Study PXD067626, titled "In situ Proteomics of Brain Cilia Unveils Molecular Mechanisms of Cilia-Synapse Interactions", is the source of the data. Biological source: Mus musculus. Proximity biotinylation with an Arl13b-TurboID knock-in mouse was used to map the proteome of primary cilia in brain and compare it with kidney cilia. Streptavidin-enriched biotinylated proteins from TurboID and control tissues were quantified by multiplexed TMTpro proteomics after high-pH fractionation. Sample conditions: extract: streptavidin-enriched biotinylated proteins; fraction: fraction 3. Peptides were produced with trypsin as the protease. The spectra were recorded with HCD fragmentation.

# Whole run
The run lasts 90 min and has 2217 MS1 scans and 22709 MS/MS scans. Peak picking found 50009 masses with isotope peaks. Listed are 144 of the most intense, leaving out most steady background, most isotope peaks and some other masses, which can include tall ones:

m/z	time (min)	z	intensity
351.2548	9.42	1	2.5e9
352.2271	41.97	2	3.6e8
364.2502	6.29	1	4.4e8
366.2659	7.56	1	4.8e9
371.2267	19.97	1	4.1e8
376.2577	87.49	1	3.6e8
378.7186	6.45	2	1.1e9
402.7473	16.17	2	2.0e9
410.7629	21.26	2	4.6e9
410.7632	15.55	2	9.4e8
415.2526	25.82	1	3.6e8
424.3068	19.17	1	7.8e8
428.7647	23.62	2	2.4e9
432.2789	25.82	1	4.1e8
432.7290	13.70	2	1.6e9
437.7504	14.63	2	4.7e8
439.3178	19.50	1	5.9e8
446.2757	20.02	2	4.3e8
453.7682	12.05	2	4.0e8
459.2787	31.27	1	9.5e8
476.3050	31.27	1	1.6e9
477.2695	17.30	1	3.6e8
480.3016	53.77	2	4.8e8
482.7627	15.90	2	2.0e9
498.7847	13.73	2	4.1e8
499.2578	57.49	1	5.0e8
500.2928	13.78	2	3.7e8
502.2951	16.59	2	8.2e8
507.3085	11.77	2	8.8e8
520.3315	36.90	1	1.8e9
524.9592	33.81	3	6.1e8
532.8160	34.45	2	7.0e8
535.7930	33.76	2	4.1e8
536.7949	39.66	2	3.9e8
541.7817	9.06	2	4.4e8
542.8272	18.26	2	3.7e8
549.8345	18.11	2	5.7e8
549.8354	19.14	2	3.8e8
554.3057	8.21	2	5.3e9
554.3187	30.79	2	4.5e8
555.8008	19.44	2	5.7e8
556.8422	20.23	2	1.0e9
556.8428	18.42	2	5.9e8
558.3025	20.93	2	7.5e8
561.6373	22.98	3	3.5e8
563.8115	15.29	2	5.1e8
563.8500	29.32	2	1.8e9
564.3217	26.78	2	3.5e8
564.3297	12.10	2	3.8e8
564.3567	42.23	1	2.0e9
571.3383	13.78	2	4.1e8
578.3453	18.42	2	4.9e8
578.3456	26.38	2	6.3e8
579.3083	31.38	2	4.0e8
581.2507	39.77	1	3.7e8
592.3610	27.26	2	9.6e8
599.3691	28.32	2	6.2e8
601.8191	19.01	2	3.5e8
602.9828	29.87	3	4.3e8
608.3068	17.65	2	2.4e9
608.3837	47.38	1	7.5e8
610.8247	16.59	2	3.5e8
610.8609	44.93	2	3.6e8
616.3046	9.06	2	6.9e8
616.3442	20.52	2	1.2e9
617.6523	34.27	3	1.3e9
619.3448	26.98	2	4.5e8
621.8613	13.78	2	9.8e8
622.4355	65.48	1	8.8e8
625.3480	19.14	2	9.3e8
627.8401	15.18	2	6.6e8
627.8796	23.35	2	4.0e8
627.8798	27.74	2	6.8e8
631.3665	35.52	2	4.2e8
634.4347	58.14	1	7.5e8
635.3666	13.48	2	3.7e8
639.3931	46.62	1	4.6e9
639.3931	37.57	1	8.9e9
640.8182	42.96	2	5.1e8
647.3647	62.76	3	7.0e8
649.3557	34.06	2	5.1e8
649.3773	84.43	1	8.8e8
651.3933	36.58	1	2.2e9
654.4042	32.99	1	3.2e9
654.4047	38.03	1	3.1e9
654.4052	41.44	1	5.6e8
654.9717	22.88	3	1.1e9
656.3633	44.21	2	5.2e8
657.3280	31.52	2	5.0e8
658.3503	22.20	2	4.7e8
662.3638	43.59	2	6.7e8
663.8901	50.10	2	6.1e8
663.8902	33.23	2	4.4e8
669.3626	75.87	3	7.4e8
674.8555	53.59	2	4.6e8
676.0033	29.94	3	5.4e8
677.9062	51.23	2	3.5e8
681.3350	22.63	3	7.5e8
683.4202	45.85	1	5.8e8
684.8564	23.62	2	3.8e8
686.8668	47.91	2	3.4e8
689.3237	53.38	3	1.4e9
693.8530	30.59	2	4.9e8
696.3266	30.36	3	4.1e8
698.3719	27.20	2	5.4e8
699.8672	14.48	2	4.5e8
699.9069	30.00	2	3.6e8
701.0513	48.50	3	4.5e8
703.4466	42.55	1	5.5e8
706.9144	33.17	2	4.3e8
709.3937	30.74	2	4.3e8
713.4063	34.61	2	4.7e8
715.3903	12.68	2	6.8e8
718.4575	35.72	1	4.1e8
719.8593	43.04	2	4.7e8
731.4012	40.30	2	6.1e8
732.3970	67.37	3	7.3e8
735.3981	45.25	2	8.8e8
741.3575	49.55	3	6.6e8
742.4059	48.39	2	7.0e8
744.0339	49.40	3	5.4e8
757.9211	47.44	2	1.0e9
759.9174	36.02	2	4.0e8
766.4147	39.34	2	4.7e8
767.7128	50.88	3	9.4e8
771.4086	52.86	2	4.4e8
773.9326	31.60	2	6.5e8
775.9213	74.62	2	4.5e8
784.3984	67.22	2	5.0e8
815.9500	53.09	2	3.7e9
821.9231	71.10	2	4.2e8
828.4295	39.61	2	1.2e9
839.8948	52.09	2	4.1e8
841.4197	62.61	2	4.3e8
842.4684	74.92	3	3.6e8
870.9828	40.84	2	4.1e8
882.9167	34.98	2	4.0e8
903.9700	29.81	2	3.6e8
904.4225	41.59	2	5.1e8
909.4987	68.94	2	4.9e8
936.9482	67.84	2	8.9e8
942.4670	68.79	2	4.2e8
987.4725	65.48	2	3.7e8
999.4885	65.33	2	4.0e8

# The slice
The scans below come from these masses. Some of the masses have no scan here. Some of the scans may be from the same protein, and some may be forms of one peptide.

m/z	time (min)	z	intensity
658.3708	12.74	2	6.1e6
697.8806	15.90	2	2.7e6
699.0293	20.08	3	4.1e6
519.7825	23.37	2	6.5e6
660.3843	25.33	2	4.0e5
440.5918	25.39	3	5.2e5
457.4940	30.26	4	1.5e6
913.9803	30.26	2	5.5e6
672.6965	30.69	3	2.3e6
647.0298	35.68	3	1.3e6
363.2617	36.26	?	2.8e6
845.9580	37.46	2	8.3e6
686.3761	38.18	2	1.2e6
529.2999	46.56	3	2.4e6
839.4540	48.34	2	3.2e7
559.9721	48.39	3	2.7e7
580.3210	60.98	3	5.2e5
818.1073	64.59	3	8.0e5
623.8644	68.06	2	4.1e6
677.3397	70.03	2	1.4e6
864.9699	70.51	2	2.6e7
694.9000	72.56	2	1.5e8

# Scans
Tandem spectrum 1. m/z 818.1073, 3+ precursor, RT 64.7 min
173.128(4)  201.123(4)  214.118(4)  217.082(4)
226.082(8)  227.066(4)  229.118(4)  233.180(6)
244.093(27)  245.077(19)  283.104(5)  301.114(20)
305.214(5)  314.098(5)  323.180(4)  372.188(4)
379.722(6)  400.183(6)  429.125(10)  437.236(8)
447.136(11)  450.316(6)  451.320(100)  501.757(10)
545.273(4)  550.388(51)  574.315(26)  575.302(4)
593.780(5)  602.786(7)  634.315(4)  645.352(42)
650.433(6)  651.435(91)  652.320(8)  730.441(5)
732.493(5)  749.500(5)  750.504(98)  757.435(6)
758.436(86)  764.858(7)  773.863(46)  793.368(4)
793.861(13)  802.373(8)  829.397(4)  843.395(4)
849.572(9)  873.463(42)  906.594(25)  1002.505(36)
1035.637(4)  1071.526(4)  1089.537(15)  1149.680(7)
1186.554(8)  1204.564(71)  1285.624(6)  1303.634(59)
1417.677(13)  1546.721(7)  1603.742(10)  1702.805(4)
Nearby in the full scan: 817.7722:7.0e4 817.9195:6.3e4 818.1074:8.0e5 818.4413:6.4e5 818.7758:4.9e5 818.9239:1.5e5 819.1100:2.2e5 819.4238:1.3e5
Candidate: [TMTpro]-PGDAIDESDVNEGVVTVK[TMTpro]
Match confidence: near certain
Ion assignments: y(1) at 451.32, y(2) at 550.39, y(3) at 651.44, y(4) at 750.50, y(5) at 849.57, y(6) at 906.59, y(7) at 1035.64, y(8) at 1149.68, b(3) at 574.32, b(4) at 645.35, b(5) at 758.44, b(6) at 873.46, b(7) at 1002.51, b(8) at 1089.54, b(9) at 1204.56, b(10) at 1303.63, b(11) at 1417.68, b(12) at 1546.72, b(13) at 1603.74, b(14) at 1702.81, y(4)-H2O at 732.49, b(8)-H2O at 1071.53, b(9)-H2O at 1186.55, b(10)-H2O at 1285.62, a(5) at 730.44, internal VT-CO at 173.13, internal VT at 201.12, internal VN at 214.12, internal ES at 217.08, internal NE-H2O at 226.08, internal DE-H2O at 227.07, internal ID at 229.12, internal NE at 244.09, internal DE at 245.08, internal NEG-H2O at 283.10, internal NEG at 301.11, internal VNEG at 400.18, internal DESD at 447.14, tag ion at 305.21

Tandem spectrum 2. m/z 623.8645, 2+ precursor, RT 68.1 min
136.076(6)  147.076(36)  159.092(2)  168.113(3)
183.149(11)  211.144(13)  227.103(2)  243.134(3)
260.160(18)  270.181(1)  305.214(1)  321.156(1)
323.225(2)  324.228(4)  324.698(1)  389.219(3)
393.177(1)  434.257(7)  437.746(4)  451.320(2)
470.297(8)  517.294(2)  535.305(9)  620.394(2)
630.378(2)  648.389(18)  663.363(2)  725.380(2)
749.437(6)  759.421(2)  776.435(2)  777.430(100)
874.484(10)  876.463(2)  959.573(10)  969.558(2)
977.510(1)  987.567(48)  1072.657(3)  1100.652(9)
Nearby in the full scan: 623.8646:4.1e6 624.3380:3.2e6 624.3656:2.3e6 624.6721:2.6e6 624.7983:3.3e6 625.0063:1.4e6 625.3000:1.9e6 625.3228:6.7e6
Candidate: [TMTpro]-ETLEPLIQ
Match confidence: near certain
Ion assignments: y(1) at 147.08, y(2) at 260.16, y(4) at 470.30, b(1) at 434.26, b(2) at 535.31, b(3) at 648.39, b(4) at 777.43, b(5) at 874.48, b(6) at 987.57, b(7) at 1100.65, y(2)-NH3 at 243.13, b(2)-H2O at 517.29, b(3)-H2O at 630.38, b(4)-H2O at 759.42, b(6)-H2O at 969.56, a(3) at 620.39, a(4) at 749.44, a(6) at 959.57, a(7) at 1072.66, internal PL-CO at 183.15, internal PL at 211.14, internal EP at 227.10, internal PLI at 324.23, tag ion at 305.21

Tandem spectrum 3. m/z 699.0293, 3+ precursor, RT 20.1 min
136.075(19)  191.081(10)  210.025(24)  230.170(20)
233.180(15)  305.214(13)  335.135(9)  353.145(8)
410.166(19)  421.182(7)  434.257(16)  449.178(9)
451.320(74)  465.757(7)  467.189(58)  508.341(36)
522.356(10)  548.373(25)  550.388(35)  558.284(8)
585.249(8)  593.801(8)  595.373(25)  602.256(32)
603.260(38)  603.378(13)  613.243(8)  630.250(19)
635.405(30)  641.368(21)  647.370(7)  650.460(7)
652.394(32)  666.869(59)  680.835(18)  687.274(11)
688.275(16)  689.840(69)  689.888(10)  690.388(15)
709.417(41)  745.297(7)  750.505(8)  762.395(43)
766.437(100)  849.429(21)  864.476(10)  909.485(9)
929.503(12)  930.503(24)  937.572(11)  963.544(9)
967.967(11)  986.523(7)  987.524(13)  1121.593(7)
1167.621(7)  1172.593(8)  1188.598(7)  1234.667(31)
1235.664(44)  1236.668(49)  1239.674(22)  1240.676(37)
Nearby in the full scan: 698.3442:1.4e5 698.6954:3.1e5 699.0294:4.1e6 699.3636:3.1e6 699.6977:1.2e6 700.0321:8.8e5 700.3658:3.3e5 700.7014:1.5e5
Candidate: [TMTpro]-VAQHTC[Carbamidomethyl]GGAEEEAK[TMTpro]
Match confidence: toss-up
Ion assignments: y(1) at 451.32, y(2) at 522.36, y(5) at 909.49, b(3) at 603.38, b(8)²⁺ at 558.28, b(9)²⁺ at 593.80, tag ion at 305.21

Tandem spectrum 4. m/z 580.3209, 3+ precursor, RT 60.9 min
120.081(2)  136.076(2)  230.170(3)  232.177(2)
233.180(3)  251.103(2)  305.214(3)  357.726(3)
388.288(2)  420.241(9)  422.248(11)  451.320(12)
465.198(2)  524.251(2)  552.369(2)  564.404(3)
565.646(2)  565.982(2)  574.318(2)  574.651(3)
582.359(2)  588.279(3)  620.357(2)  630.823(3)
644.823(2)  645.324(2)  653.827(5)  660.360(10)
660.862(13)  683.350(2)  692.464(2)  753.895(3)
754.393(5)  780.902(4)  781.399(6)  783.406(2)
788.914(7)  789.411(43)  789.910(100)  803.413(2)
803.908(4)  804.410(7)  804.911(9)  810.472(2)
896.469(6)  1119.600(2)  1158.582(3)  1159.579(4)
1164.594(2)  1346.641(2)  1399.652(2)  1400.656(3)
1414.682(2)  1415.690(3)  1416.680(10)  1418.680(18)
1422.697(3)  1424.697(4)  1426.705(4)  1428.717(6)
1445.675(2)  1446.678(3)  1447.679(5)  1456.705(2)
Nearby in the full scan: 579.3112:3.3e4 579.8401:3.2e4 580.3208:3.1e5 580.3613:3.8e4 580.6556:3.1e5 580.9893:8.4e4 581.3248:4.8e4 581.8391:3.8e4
Candidate: [TMTpro]-DTVFEEQIK[TMTpro] with a sodium ion in place of a proton (+21.982 Da); the site is not settled
Match confidence: very likely
Ion assignments: y(1) at 451.32, y(2) at 564.40, y(3) at 692.46, y(4)²⁺ at 422.25, y(6) at 1119.60, y(8)²⁺ at 660.36, b(1) at 420.24, b(3) at 620.36, b(5) at 896.47, precursor-H2O³⁺ at 574.32, precursor-NH3³⁺ at 574.65, imm F at 120.08, tag ion at 305.21, y(8)²⁺ 13C at 660.86

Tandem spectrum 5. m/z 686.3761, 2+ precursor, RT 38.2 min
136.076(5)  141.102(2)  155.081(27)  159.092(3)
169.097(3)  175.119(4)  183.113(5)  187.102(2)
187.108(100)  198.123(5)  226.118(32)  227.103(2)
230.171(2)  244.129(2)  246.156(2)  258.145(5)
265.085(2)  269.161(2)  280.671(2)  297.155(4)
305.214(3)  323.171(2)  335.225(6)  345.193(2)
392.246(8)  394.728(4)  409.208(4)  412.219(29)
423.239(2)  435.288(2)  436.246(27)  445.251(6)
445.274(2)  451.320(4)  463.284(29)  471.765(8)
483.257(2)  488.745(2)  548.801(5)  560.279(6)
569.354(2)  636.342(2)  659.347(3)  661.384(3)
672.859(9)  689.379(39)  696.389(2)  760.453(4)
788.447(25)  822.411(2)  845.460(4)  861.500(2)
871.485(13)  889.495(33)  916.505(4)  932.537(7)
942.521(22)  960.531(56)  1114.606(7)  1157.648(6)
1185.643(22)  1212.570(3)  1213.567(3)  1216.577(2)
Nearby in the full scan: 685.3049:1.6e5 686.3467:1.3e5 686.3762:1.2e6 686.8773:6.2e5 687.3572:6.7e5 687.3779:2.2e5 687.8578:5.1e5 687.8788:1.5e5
Candidate: [TMTpro]-SAPEVTAPGAPA
Match confidence: near certain
Ion assignments: y(2) at 187.11, y(3) at 258.15, y(5) at 412.22, y(6) at 483.26, b(1) at 392.25, b(2) at 463.28, b(4) at 689.38, b(5) at 788.45, b(6) at 889.50, b(7) at 960.53, b(9) at 1114.61, b(10) at 1185.64, y(2)-H2O at 169.10, y(4)-H2O at 297.16, b(2)-H2O at 445.27, b(6)-H2O at 871.49, b(7)-H2O at 942.52, a(2) at 435.29, a(4) at 661.38, a(5) at 760.45, a(6) at 861.50, a(7) at 932.54, a(10) at 1157.65, internal PG at 155.08, internal APG at 226.12, internal PE at 227.10, internal PGAP at 323.17, tag ion at 305.21

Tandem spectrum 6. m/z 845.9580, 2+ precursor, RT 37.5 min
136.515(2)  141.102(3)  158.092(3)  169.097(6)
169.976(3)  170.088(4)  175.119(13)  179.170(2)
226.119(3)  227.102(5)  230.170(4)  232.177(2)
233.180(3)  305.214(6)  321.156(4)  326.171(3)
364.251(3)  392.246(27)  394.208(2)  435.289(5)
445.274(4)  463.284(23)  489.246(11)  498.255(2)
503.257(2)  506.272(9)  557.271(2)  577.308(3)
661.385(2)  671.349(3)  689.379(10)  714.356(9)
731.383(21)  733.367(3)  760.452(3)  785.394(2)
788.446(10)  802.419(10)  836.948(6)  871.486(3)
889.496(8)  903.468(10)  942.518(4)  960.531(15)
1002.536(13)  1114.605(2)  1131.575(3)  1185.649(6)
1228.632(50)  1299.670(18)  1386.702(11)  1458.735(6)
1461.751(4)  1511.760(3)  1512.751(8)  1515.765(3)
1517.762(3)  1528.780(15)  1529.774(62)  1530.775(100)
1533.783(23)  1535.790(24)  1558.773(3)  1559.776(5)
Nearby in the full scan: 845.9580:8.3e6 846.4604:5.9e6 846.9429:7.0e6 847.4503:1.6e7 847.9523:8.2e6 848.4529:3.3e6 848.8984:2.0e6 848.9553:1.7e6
Relative to scan 5, this peptide measures about 319.16 Da heavier. Recurring here: scan 5's b(1), b(2), b(4), b(5), b(6), b(7), b(9) and b(10). Moved by the same mass: scan 5's y(2) to 506.27 (y(4) here), y(3) to 577.31 (y(5) here), y(5) to 731.38 (y(7) here), y(6) to 802.42 (y(8) here).
Candidate: [TMTpro]-SAPEVTAPGAPAYR
Match confidence: near certain
Ion assignments: y(1) at 175.12, y(4) at 506.27, y(5) at 577.31, y(7) at 731.38, y(8) at 802.42, y(9) at 903.47, y(10) at 1002.54, y(11) at 1131.58, y(12) at 1228.63, y(13) at 1299.67, b(1) at 392.25, b(2) at 463.28, b(4) at 689.38, b(5) at 788.45, b(6) at 889.50, b(7) at 960.53, b(9) at 1114.61, b(10) at 1185.65, y(1)-NH3 at 158.09, y(2)-NH3 at 321.16, y(4)-NH3 at 489.25, y(7)-NH3 at 714.36, y(8)-NH3 at 785.39, b(2)-H2O at 445.27, b(6)-H2O at 871.49, b(7)-H2O at 942.52, a(1) at 364.25, a(2) at 435.29, a(4) at 661.39, a(5) at 760.45, precursor-H2O²⁺ at 836.95, internal AP-CO at 141.10, internal AP at 169.10, internal APG at 226.12, internal PE at 227.10, internal PEV at 326.17, internal PGAPA at 394.21, internal PEVTA at 498.26, internal PGAPAY at 557.27, tag ion at 305.21

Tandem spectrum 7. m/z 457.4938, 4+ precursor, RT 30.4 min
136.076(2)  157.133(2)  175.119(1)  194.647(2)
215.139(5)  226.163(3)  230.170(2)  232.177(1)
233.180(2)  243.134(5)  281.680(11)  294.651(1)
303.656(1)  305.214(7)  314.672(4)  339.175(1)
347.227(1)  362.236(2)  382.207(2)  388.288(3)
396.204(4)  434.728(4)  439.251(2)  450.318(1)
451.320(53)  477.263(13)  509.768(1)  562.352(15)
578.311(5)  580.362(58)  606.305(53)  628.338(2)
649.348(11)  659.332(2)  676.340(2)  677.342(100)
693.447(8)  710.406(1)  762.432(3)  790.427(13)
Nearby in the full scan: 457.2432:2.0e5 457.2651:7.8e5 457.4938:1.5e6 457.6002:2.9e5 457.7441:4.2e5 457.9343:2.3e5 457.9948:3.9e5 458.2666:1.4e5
Candidate: [TMTpro]-HADYLNDDQK[TMTpro]
Match confidence: very likely
Ion assignments: y(1) at 451.32, y(1)²⁺ at 226.16, b(3) at 628.34, b(3)²⁺ at 314.67, b(4)²⁺ at 396.20, b(6)²⁺ at 509.77, y(2)-NH3 at 562.35, y(2)-NH3²⁺ at 281.68, imm Y at 136.08, tag ion at 305.21

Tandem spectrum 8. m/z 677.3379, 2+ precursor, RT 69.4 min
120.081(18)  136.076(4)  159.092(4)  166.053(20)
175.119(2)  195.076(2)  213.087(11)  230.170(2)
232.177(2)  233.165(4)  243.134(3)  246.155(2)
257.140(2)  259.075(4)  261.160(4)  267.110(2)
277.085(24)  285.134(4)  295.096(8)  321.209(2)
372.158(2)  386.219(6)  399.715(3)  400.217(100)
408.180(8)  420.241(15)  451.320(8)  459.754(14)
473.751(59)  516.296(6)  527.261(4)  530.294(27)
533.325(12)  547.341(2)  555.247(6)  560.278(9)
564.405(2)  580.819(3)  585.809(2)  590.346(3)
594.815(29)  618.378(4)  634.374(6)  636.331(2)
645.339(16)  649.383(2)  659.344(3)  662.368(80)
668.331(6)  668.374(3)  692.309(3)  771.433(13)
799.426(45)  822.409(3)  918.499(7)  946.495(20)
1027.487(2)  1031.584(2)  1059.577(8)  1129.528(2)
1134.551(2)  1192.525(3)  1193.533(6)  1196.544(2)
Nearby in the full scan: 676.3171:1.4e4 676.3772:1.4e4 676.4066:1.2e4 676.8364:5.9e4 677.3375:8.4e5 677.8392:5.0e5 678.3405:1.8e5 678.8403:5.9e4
Candidate: [TMTpro]-DIEHFLEM[Oxidation]
Match confidence: near certain
Ion assignments: y(1) at 166.05, y(2) at 295.10, y(3) at 408.18, y(4) at 555.25, y(5) at 692.31, b(1) at 420.24, b(2) at 533.33, b(3) at 662.37, b(4) at 799.43, b(4)²⁺ at 400.22, b(5) at 946.50, b(5)²⁺ at 473.75, b(6) at 1059.58, b(6)²⁺ at 530.29, b(7)²⁺ at 594.82, y(2)-H2O at 277.09, b(7)-H2O²⁺ at 585.81, a(3) at 634.37, a(4) at 771.43, a(5) at 918.50, a(6) at 1031.58, precursor-CH4SO²⁺ at 645.34, precursor-H2O²⁺ at 668.33, internal FL-CO at 233.17, internal IE at 243.13, internal HF-CO at 257.14, internal FL at 261.16, internal EH at 267.11, internal HF at 285.13, internal IEHF at 527.26, imm F at 120.08

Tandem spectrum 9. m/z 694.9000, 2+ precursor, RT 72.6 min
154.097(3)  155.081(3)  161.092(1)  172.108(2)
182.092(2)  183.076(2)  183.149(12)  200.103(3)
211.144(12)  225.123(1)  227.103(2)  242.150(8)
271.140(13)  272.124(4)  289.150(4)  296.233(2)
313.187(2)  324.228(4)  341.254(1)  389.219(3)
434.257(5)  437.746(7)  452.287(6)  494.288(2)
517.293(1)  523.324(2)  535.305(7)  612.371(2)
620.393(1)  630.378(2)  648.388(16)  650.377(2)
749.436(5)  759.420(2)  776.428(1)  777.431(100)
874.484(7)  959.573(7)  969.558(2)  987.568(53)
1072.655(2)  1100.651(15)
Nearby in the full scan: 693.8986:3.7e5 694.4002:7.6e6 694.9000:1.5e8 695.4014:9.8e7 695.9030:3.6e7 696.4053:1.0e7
Compared with scan 2, this peptide measures about 142.07 Da heavier. The peaks in common include that scan's b(1), b(2), b(3), b(4), b(5), b(6) and b(7). Shifted by that mass: that scan's y(1) to 289.15 (y(3) here), y(4) to 612.37 (y(6) here).
Candidate: [TMTpro]-ETLEPLIQAA
Match confidence: near certain
Ion assignments: y(2) at 161.09, y(3) at 289.15, y(6) at 612.37, b(1) at 434.26, b(2) at 535.31, b(3) at 648.39, b(4) at 777.43, b(5) at 874.48, b(6) at 987.57, b(7) at 1100.65, y(3)-H2O at 271.14, y(3)-NH3 at 272.12, b(2)-H2O at 517.29, b(3)-H2O at 630.38, b(4)-H2O at 759.42, b(6)-H2O at 969.56, a(3) at 620.39, a(4) at 749.44, a(6) at 959.57, a(7) at 1072.66, internal QA-CO at 172.11, internal PL-CO at 183.15, internal QA at 200.10, internal PL at 211.14, internal EP at 227.10, internal IQ at 242.15, internal IQA at 313.19, internal PLI at 324.23, internal PLIQ at 452.29, internal PLIQA at 523.32

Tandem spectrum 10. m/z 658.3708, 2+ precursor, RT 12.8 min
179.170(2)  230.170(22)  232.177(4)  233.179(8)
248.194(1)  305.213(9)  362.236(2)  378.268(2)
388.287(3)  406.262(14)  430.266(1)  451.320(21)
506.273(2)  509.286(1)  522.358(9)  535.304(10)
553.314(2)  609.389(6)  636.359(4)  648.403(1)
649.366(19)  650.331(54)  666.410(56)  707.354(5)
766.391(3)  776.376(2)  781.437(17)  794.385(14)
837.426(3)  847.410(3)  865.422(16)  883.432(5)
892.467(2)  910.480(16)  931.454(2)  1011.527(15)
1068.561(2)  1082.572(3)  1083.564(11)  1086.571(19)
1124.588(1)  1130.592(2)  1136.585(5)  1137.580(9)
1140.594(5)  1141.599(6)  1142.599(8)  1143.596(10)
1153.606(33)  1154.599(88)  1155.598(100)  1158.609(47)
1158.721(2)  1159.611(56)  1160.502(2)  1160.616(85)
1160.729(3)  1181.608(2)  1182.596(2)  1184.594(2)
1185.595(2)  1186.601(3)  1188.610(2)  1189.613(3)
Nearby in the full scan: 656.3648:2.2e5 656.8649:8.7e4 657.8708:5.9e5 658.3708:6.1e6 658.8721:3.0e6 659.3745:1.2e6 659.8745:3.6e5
Candidate: [TMTpro]-TEDGSAK[TMTpro]
Match confidence: near certain
Ion assignments: y(1) at 451.32, y(2) at 522.36, y(3) at 609.39, y(4) at 666.41, y(5) at 781.44, y(6) at 910.48, b(1) at 406.26, b(2) at 535.30, b(3) at 650.33, b(4) at 707.35, b(5) at 794.39, b(6) at 865.42, y(4)-H2O at 648.40, y(6)-H2O at 892.47, b(5)-H2O at 776.38, b(6)-H2O at 847.41, a(1) at 378.27, a(5) at 766.39, a(6) at 837.43, precursor-H2O²⁺ at 649.37, tag ion at 305.21

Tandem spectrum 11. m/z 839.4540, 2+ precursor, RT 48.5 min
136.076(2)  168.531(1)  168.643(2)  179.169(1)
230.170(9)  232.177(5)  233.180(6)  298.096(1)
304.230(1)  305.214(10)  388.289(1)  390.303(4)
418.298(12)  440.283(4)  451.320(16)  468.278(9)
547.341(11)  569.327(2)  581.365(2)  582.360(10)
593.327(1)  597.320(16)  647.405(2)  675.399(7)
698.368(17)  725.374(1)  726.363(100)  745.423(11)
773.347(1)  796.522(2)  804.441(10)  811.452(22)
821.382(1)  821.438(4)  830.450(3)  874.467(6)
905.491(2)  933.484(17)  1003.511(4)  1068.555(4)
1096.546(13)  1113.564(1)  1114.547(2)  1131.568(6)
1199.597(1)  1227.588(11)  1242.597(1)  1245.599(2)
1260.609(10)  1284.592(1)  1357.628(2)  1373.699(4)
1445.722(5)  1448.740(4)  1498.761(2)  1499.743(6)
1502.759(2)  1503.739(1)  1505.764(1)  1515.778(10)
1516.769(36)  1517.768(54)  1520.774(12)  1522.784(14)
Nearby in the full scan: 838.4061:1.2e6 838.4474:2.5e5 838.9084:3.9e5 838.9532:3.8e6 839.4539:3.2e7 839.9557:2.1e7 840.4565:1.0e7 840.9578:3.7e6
Candidate: [TMTpro]-LEQEEYMK[TMTpro]
Match confidence: near certain
Ion assignments: y(1) at 451.32, y(2) at 582.36, y(3) at 745.42, y(4) at 874.47, y(5) at 1003.51, y(6) at 1131.57, y(7) at 1260.61, b(1) at 418.30, b(2) at 547.34, b(3) at 675.40, b(4) at 804.44, b(5) at 933.48, b(6) at 1096.55, b(7) at 1227.59, y(6)-H2O at 1113.56, y(6)-NH3 at 1114.55, y(7)-H2O at 1242.60, a(1) at 390.30, a(3) at 647.41, a(5) at 905.49, a(6) at 1068.56, a(7) at 1199.60, precursor-H2O²⁺ at 830.45, imm Y at 136.08, tag ion at 305.21

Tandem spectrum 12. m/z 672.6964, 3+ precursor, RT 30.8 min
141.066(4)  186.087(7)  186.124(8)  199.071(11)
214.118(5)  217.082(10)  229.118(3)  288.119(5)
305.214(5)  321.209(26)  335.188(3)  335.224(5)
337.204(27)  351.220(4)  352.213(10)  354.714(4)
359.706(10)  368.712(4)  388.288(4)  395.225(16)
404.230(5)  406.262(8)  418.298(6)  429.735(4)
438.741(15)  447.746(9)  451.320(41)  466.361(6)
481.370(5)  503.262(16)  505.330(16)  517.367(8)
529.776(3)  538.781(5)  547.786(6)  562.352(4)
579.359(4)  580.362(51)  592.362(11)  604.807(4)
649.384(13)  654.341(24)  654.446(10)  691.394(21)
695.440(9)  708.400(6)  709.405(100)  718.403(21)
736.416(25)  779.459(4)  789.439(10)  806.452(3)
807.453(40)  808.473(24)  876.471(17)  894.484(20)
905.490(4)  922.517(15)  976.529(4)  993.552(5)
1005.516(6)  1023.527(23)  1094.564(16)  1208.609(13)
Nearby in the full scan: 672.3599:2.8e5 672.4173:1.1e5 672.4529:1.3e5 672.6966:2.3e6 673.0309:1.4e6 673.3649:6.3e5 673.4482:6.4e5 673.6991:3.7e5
Candidate: [TMTpro]-TVSGSASEANVEEK[TMTpro]
Match confidence: near certain
Ion assignments: y(1) at 451.32, y(2) at 580.36, y(3) at 709.41, y(4) at 808.47, y(5) at 922.52, y(6) at 993.55, b(1) at 406.26, b(2) at 505.33, b(3) at 592.36, b(4) at 649.38, b(5) at 736.42, b(6) at 807.45, b(7) at 894.48, b(8) at 1023.53, b(9) at 1094.56, b(10) at 1208.61, y(2)-H2O at 562.35, y(3)-H2O at 691.39, y(5)-NH3 at 905.49, y(6)-NH3 at 976.53, b(5)-H2O at 718.40, b(6)-H2O at 789.44, b(7)-H2O at 876.47, b(8)-H2O at 1005.52, a(6) at 779.46, internal AN at 186.09, internal NV-CO at 186.12, internal SE-H2O at 199.07, internal NV at 214.12, internal SE at 217.08, internal VE at 229.12, internal ASE at 288.12, tag ion at 305.21

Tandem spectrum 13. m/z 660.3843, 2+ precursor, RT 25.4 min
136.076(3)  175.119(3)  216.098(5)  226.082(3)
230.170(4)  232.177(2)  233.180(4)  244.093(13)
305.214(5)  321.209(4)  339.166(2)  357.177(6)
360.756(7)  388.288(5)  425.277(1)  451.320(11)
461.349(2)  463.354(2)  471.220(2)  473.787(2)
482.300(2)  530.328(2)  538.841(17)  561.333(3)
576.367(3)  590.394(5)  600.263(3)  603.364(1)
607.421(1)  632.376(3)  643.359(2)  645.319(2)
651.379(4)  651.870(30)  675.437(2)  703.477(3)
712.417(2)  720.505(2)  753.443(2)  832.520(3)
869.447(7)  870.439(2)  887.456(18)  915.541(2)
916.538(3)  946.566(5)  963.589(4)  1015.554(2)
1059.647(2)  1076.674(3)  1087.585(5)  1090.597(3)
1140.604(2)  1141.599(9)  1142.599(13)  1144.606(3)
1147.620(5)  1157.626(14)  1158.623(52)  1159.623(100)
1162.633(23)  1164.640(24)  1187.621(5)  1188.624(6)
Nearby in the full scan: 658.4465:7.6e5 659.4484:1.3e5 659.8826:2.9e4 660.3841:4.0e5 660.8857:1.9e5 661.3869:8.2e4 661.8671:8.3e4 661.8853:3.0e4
Candidate: NELNELRK[TMTpro]
Match confidence: near certain
Ion assignments: y(1) at 451.32, y(2) at 607.42, y(3) at 720.51, y(4)²⁺ at 425.28, y(5) at 963.59, y(5)²⁺ at 482.30, y(6) at 1076.67, y(6)²⁺ at 538.84, y(7)²⁺ at 603.36, b(2) at 244.09, b(3) at 357.18, b(4) at 471.22, b(5) at 600.26, b(7) at 869.45, y(2)-NH3 at 590.39, y(3)-NH3 at 703.48, y(4)-NH3 at 832.52, y(5)-NH3 at 946.57, y(5)-NH3²⁺ at 473.79, y(6)-NH3 at 1059.65, y(6)-NH3²⁺ at 530.33, b(2)-H2O at 226.08, b(3)-H2O at 339.17, a(2) at 216.10, precursor-H2O²⁺ at 651.38, precursor-NH3²⁺ at 651.87, tag ion at 305.21

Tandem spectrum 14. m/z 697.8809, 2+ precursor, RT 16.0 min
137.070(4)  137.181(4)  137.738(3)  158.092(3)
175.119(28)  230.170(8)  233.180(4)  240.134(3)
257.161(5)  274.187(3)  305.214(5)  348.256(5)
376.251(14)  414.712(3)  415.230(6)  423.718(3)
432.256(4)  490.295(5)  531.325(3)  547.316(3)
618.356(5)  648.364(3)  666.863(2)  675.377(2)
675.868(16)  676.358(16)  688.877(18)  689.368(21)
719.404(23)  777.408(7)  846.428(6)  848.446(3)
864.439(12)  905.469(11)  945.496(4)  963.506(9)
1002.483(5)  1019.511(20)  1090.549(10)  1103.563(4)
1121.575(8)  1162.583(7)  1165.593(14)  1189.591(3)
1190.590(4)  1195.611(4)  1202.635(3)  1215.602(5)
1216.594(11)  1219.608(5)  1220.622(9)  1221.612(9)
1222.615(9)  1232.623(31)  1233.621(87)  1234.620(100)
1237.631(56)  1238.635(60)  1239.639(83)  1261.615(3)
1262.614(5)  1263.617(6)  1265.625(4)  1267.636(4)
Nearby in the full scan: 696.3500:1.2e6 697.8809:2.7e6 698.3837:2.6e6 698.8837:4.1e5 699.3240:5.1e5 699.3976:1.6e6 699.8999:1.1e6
Candidate: [TMTpro]-ANGETSVGTVR
Match confidence: near certain
Ion assignments: y(1) at 175.12, y(2) at 274.19, y(4) at 432.26, y(5) at 531.33, y(6) at 618.36, y(7) at 719.40, y(8) at 848.45, y(9) at 905.47, y(10) at 1019.51, b(1) at 376.25, b(2) at 490.30, b(3) at 547.32, b(4) at 676.36, b(5) at 777.41, b(6) at 864.44, b(7) at 963.51, b(9) at 1121.58, y(1)-NH3 at 158.09, y(2)-NH3 at 257.16, y(4)-NH3 at 415.23, y(10)-NH3 at 1002.48, b(6)-H2O at 846.43, b(7)-H2O at 945.50, b(9)-H2O at 1103.56, b(10)-H2O at 1202.64, a(1) at 348.26, a(4) at 648.36, precursor-H2O²⁺ at 688.88, precursor-NH3²⁺ at 689.37, tag ion at 305.21

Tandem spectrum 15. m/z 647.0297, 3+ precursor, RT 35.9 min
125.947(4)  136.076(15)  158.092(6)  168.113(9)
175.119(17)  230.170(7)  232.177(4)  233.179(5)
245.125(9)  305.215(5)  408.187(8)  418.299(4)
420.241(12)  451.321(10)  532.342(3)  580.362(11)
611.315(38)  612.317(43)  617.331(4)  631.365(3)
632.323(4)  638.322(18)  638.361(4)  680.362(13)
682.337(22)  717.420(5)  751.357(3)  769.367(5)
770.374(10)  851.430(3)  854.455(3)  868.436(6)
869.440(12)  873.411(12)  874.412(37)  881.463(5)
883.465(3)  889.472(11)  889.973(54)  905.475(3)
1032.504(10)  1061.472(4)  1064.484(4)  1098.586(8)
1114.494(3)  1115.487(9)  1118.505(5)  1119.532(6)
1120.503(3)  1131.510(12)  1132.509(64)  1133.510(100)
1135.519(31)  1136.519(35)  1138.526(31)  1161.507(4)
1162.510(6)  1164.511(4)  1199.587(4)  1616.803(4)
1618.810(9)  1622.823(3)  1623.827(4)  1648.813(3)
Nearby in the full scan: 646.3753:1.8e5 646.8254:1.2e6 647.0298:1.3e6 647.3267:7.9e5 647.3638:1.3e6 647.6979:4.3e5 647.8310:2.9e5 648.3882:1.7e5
Candidate: [TMTpro]-INANIREEDEK[TMTpro]
Match confidence: very likely
Ion assignments: y(1) at 451.32, y(2) at 580.36, b(1) at 418.30, b(2) at 532.34, b(4) at 717.42, b(9)²⁺ at 680.36, tag ion at 305.22

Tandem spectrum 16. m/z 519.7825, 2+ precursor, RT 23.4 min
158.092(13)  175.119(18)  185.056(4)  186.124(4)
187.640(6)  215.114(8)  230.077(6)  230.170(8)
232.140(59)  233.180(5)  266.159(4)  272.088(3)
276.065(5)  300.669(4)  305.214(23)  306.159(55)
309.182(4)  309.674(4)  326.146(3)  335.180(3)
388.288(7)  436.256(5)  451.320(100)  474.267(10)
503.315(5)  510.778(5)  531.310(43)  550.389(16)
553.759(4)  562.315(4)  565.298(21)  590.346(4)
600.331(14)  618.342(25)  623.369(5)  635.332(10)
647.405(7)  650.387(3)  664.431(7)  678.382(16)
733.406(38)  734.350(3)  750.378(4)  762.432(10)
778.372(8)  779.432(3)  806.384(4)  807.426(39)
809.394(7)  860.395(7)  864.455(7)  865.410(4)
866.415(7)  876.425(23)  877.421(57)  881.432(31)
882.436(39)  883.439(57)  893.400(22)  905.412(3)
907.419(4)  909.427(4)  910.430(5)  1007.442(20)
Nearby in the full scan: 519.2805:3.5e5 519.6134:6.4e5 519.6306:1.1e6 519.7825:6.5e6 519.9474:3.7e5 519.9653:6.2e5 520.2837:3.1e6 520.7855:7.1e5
Candidate: no reliable match

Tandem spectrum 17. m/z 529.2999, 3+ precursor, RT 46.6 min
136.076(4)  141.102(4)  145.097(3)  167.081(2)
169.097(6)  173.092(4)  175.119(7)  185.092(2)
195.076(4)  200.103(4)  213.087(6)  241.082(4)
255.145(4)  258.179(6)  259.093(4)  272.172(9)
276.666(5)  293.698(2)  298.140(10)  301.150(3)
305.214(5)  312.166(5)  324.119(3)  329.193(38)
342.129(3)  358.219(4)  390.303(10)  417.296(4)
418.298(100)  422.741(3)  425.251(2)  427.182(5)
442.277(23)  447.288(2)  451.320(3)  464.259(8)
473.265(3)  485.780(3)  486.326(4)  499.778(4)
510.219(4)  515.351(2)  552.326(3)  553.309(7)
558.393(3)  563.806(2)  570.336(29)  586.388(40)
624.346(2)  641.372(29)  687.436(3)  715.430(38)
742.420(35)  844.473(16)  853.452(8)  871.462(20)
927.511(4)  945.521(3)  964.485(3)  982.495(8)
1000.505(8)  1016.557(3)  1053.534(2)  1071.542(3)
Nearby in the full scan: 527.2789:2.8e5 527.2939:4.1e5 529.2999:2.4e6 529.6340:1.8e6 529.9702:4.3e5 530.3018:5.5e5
Candidate: [TMTpro]-IPAEETAQLGPR
Match confidence: near certain
Ion assignments: y(1) at 175.12, y(2) at 272.17, y(3) at 329.19, y(4) at 442.28, y(5) at 570.34, y(6) at 641.37, y(7) at 742.42, y(8) at 871.46, y(9) at 1000.51, y(10) at 1071.54, b(1) at 418.30, b(2) at 515.35, b(3) at 586.39, b(4) at 715.43, b(5) at 844.47, b(6) at 945.52, b(7) at 1016.56, y(2)-NH3 at 255.15, y(3)-NH3 at 312.17, y(4)-NH3 at 425.25, y(5)-NH3 at 553.31, y(6)-NH3 at 624.35, y(8)-H2O at 853.45, y(9)-H2O at 982.50, y(10)-H2O at 1053.53, b(6)-H2O at 927.51, a(1) at 390.30, a(3) at 558.39, a(4) at 687.44, internal PA-CO at 141.10, internal TA-CO at 145.10, internal PA at 169.10, internal TA at 173.09, internal AQ at 200.10, internal EE-H2O at 241.08, internal EE at 259.09, internal PAE at 298.14, internal TAQ at 301.15, internal PAEE at 427.18, tag ion at 305.21

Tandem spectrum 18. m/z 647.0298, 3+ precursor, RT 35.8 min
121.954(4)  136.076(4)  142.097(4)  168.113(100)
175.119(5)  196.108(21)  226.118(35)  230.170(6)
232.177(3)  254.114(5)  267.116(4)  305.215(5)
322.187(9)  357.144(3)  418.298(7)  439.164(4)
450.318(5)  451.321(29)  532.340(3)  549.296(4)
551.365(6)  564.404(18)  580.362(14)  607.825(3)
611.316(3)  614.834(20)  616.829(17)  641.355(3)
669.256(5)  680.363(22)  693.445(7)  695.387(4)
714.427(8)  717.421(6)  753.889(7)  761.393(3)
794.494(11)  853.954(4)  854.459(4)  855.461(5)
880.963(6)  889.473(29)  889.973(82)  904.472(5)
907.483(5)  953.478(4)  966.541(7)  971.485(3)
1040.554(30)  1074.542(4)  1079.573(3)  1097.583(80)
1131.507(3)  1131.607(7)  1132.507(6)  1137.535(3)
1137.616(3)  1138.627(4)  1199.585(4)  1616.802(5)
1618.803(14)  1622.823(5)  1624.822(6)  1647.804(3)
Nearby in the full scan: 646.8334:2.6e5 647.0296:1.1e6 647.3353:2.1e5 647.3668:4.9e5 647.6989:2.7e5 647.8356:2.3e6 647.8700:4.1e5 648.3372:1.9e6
The same precursor as scan 15 and at about the same time. The peaks in common include that scan's b(1), b(2), b(4), b(9)²⁺, y(1) and y(2).
Candidate: [TMTpro]-INANIREEDEK[TMTpro]
Match confidence: very likely
Ion assignments: y(1) at 451.32, y(2) at 580.36, y(3) at 695.39, y(5) at 953.48, y(10)²⁺ at 761.39, b(1) at 418.30, b(2) at 532.34, b(4) at 717.42, b(9)²⁺ at 680.36, precursor-NH3³⁺ at 641.36, tag ion at 305.22

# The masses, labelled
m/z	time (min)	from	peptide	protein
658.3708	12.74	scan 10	[TMTpro]-TEDGSAK[TMTpro]	Slc8a2
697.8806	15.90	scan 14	[TMTpro]-ANGETSVGTVR	Slc8a2
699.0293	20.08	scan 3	[TMTpro]-VAQHTC[Carbamidomethyl]GGAEEEAK[TMTpro] (uncertain)	Spg11, if the peptide is right
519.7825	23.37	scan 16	unlabelled	-
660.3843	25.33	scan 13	NELNELRK[TMTpro]	Myo5a
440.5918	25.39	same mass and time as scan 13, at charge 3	NELNELRK[TMTpro]	Myo5a
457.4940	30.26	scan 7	[TMTpro]-HADYLNDDQK[TMTpro]	Myo5a
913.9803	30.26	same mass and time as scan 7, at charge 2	[TMTpro]-HADYLNDDQK[TMTpro]	Myo5a
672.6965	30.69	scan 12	[TMTpro]-TVSGSASEANVEEK[TMTpro]	Myo5a
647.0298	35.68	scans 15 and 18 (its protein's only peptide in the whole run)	[TMTpro]-INANIREEDEK[TMTpro]	Anapc2 (rests on one peptide)
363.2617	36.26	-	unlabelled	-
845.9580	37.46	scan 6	[TMTpro]-SAPEVTAPGAPAYR	Myo5a
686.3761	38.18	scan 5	[TMTpro]-SAPEVTAPGAPA	Myo5a
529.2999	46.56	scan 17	[TMTpro]-IPAEETAQLGPR	Spg11
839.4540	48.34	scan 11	[TMTpro]-LEQEEYMK[TMTpro]	Myo5a (or a close relative)
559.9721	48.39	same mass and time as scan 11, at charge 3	[TMTpro]-LEQEEYMK[TMTpro]	Myo5a (or a close relative)
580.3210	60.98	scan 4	[TMTpro]-DTVFEEQIK[TMTpro] + a sodium ion in place of a proton (+21.982 Da) (site open)	Myo5a
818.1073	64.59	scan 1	[TMTpro]-PGDAIDESDVNEGVVTVK[TMTpro]	Spg11
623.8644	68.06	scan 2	[TMTpro]-ETLEPLIQ	Myo5a
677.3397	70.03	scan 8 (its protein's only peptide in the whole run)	[TMTpro]-DIEHFLEM[Oxidation]	Strip2 (rests on one peptide)
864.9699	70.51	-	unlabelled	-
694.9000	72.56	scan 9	[TMTpro]-ETLEPLIQAA	Myo5a

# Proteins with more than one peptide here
- Scans 1 and 17: 2 peptides of Spatacsin (Spg11, Q3UHA3). These scans cover residues 30-41 and 654-671 of its 2430 residues. Scan 3 may belong here too.
- Scans 2, 4, 5, 6, 7, 9, 11, 12 and 13: 9 peptides of Unconventional myosin-Va (Myo5a, Q99104). These scans cover residues 182-195, 472-479, 570-578, 1220-1227, 1233-1246, 1517-1526 and 1740-1749 of its 1853 residues. 1 of the peptides could also come from a close relative.
- Scans 10 and 14: 2 peptides of Sodium/calcium exchanger 2 (Slc8a2, Q8K596). These scans cover residues 112-122 and 433-439 of its 921 residues.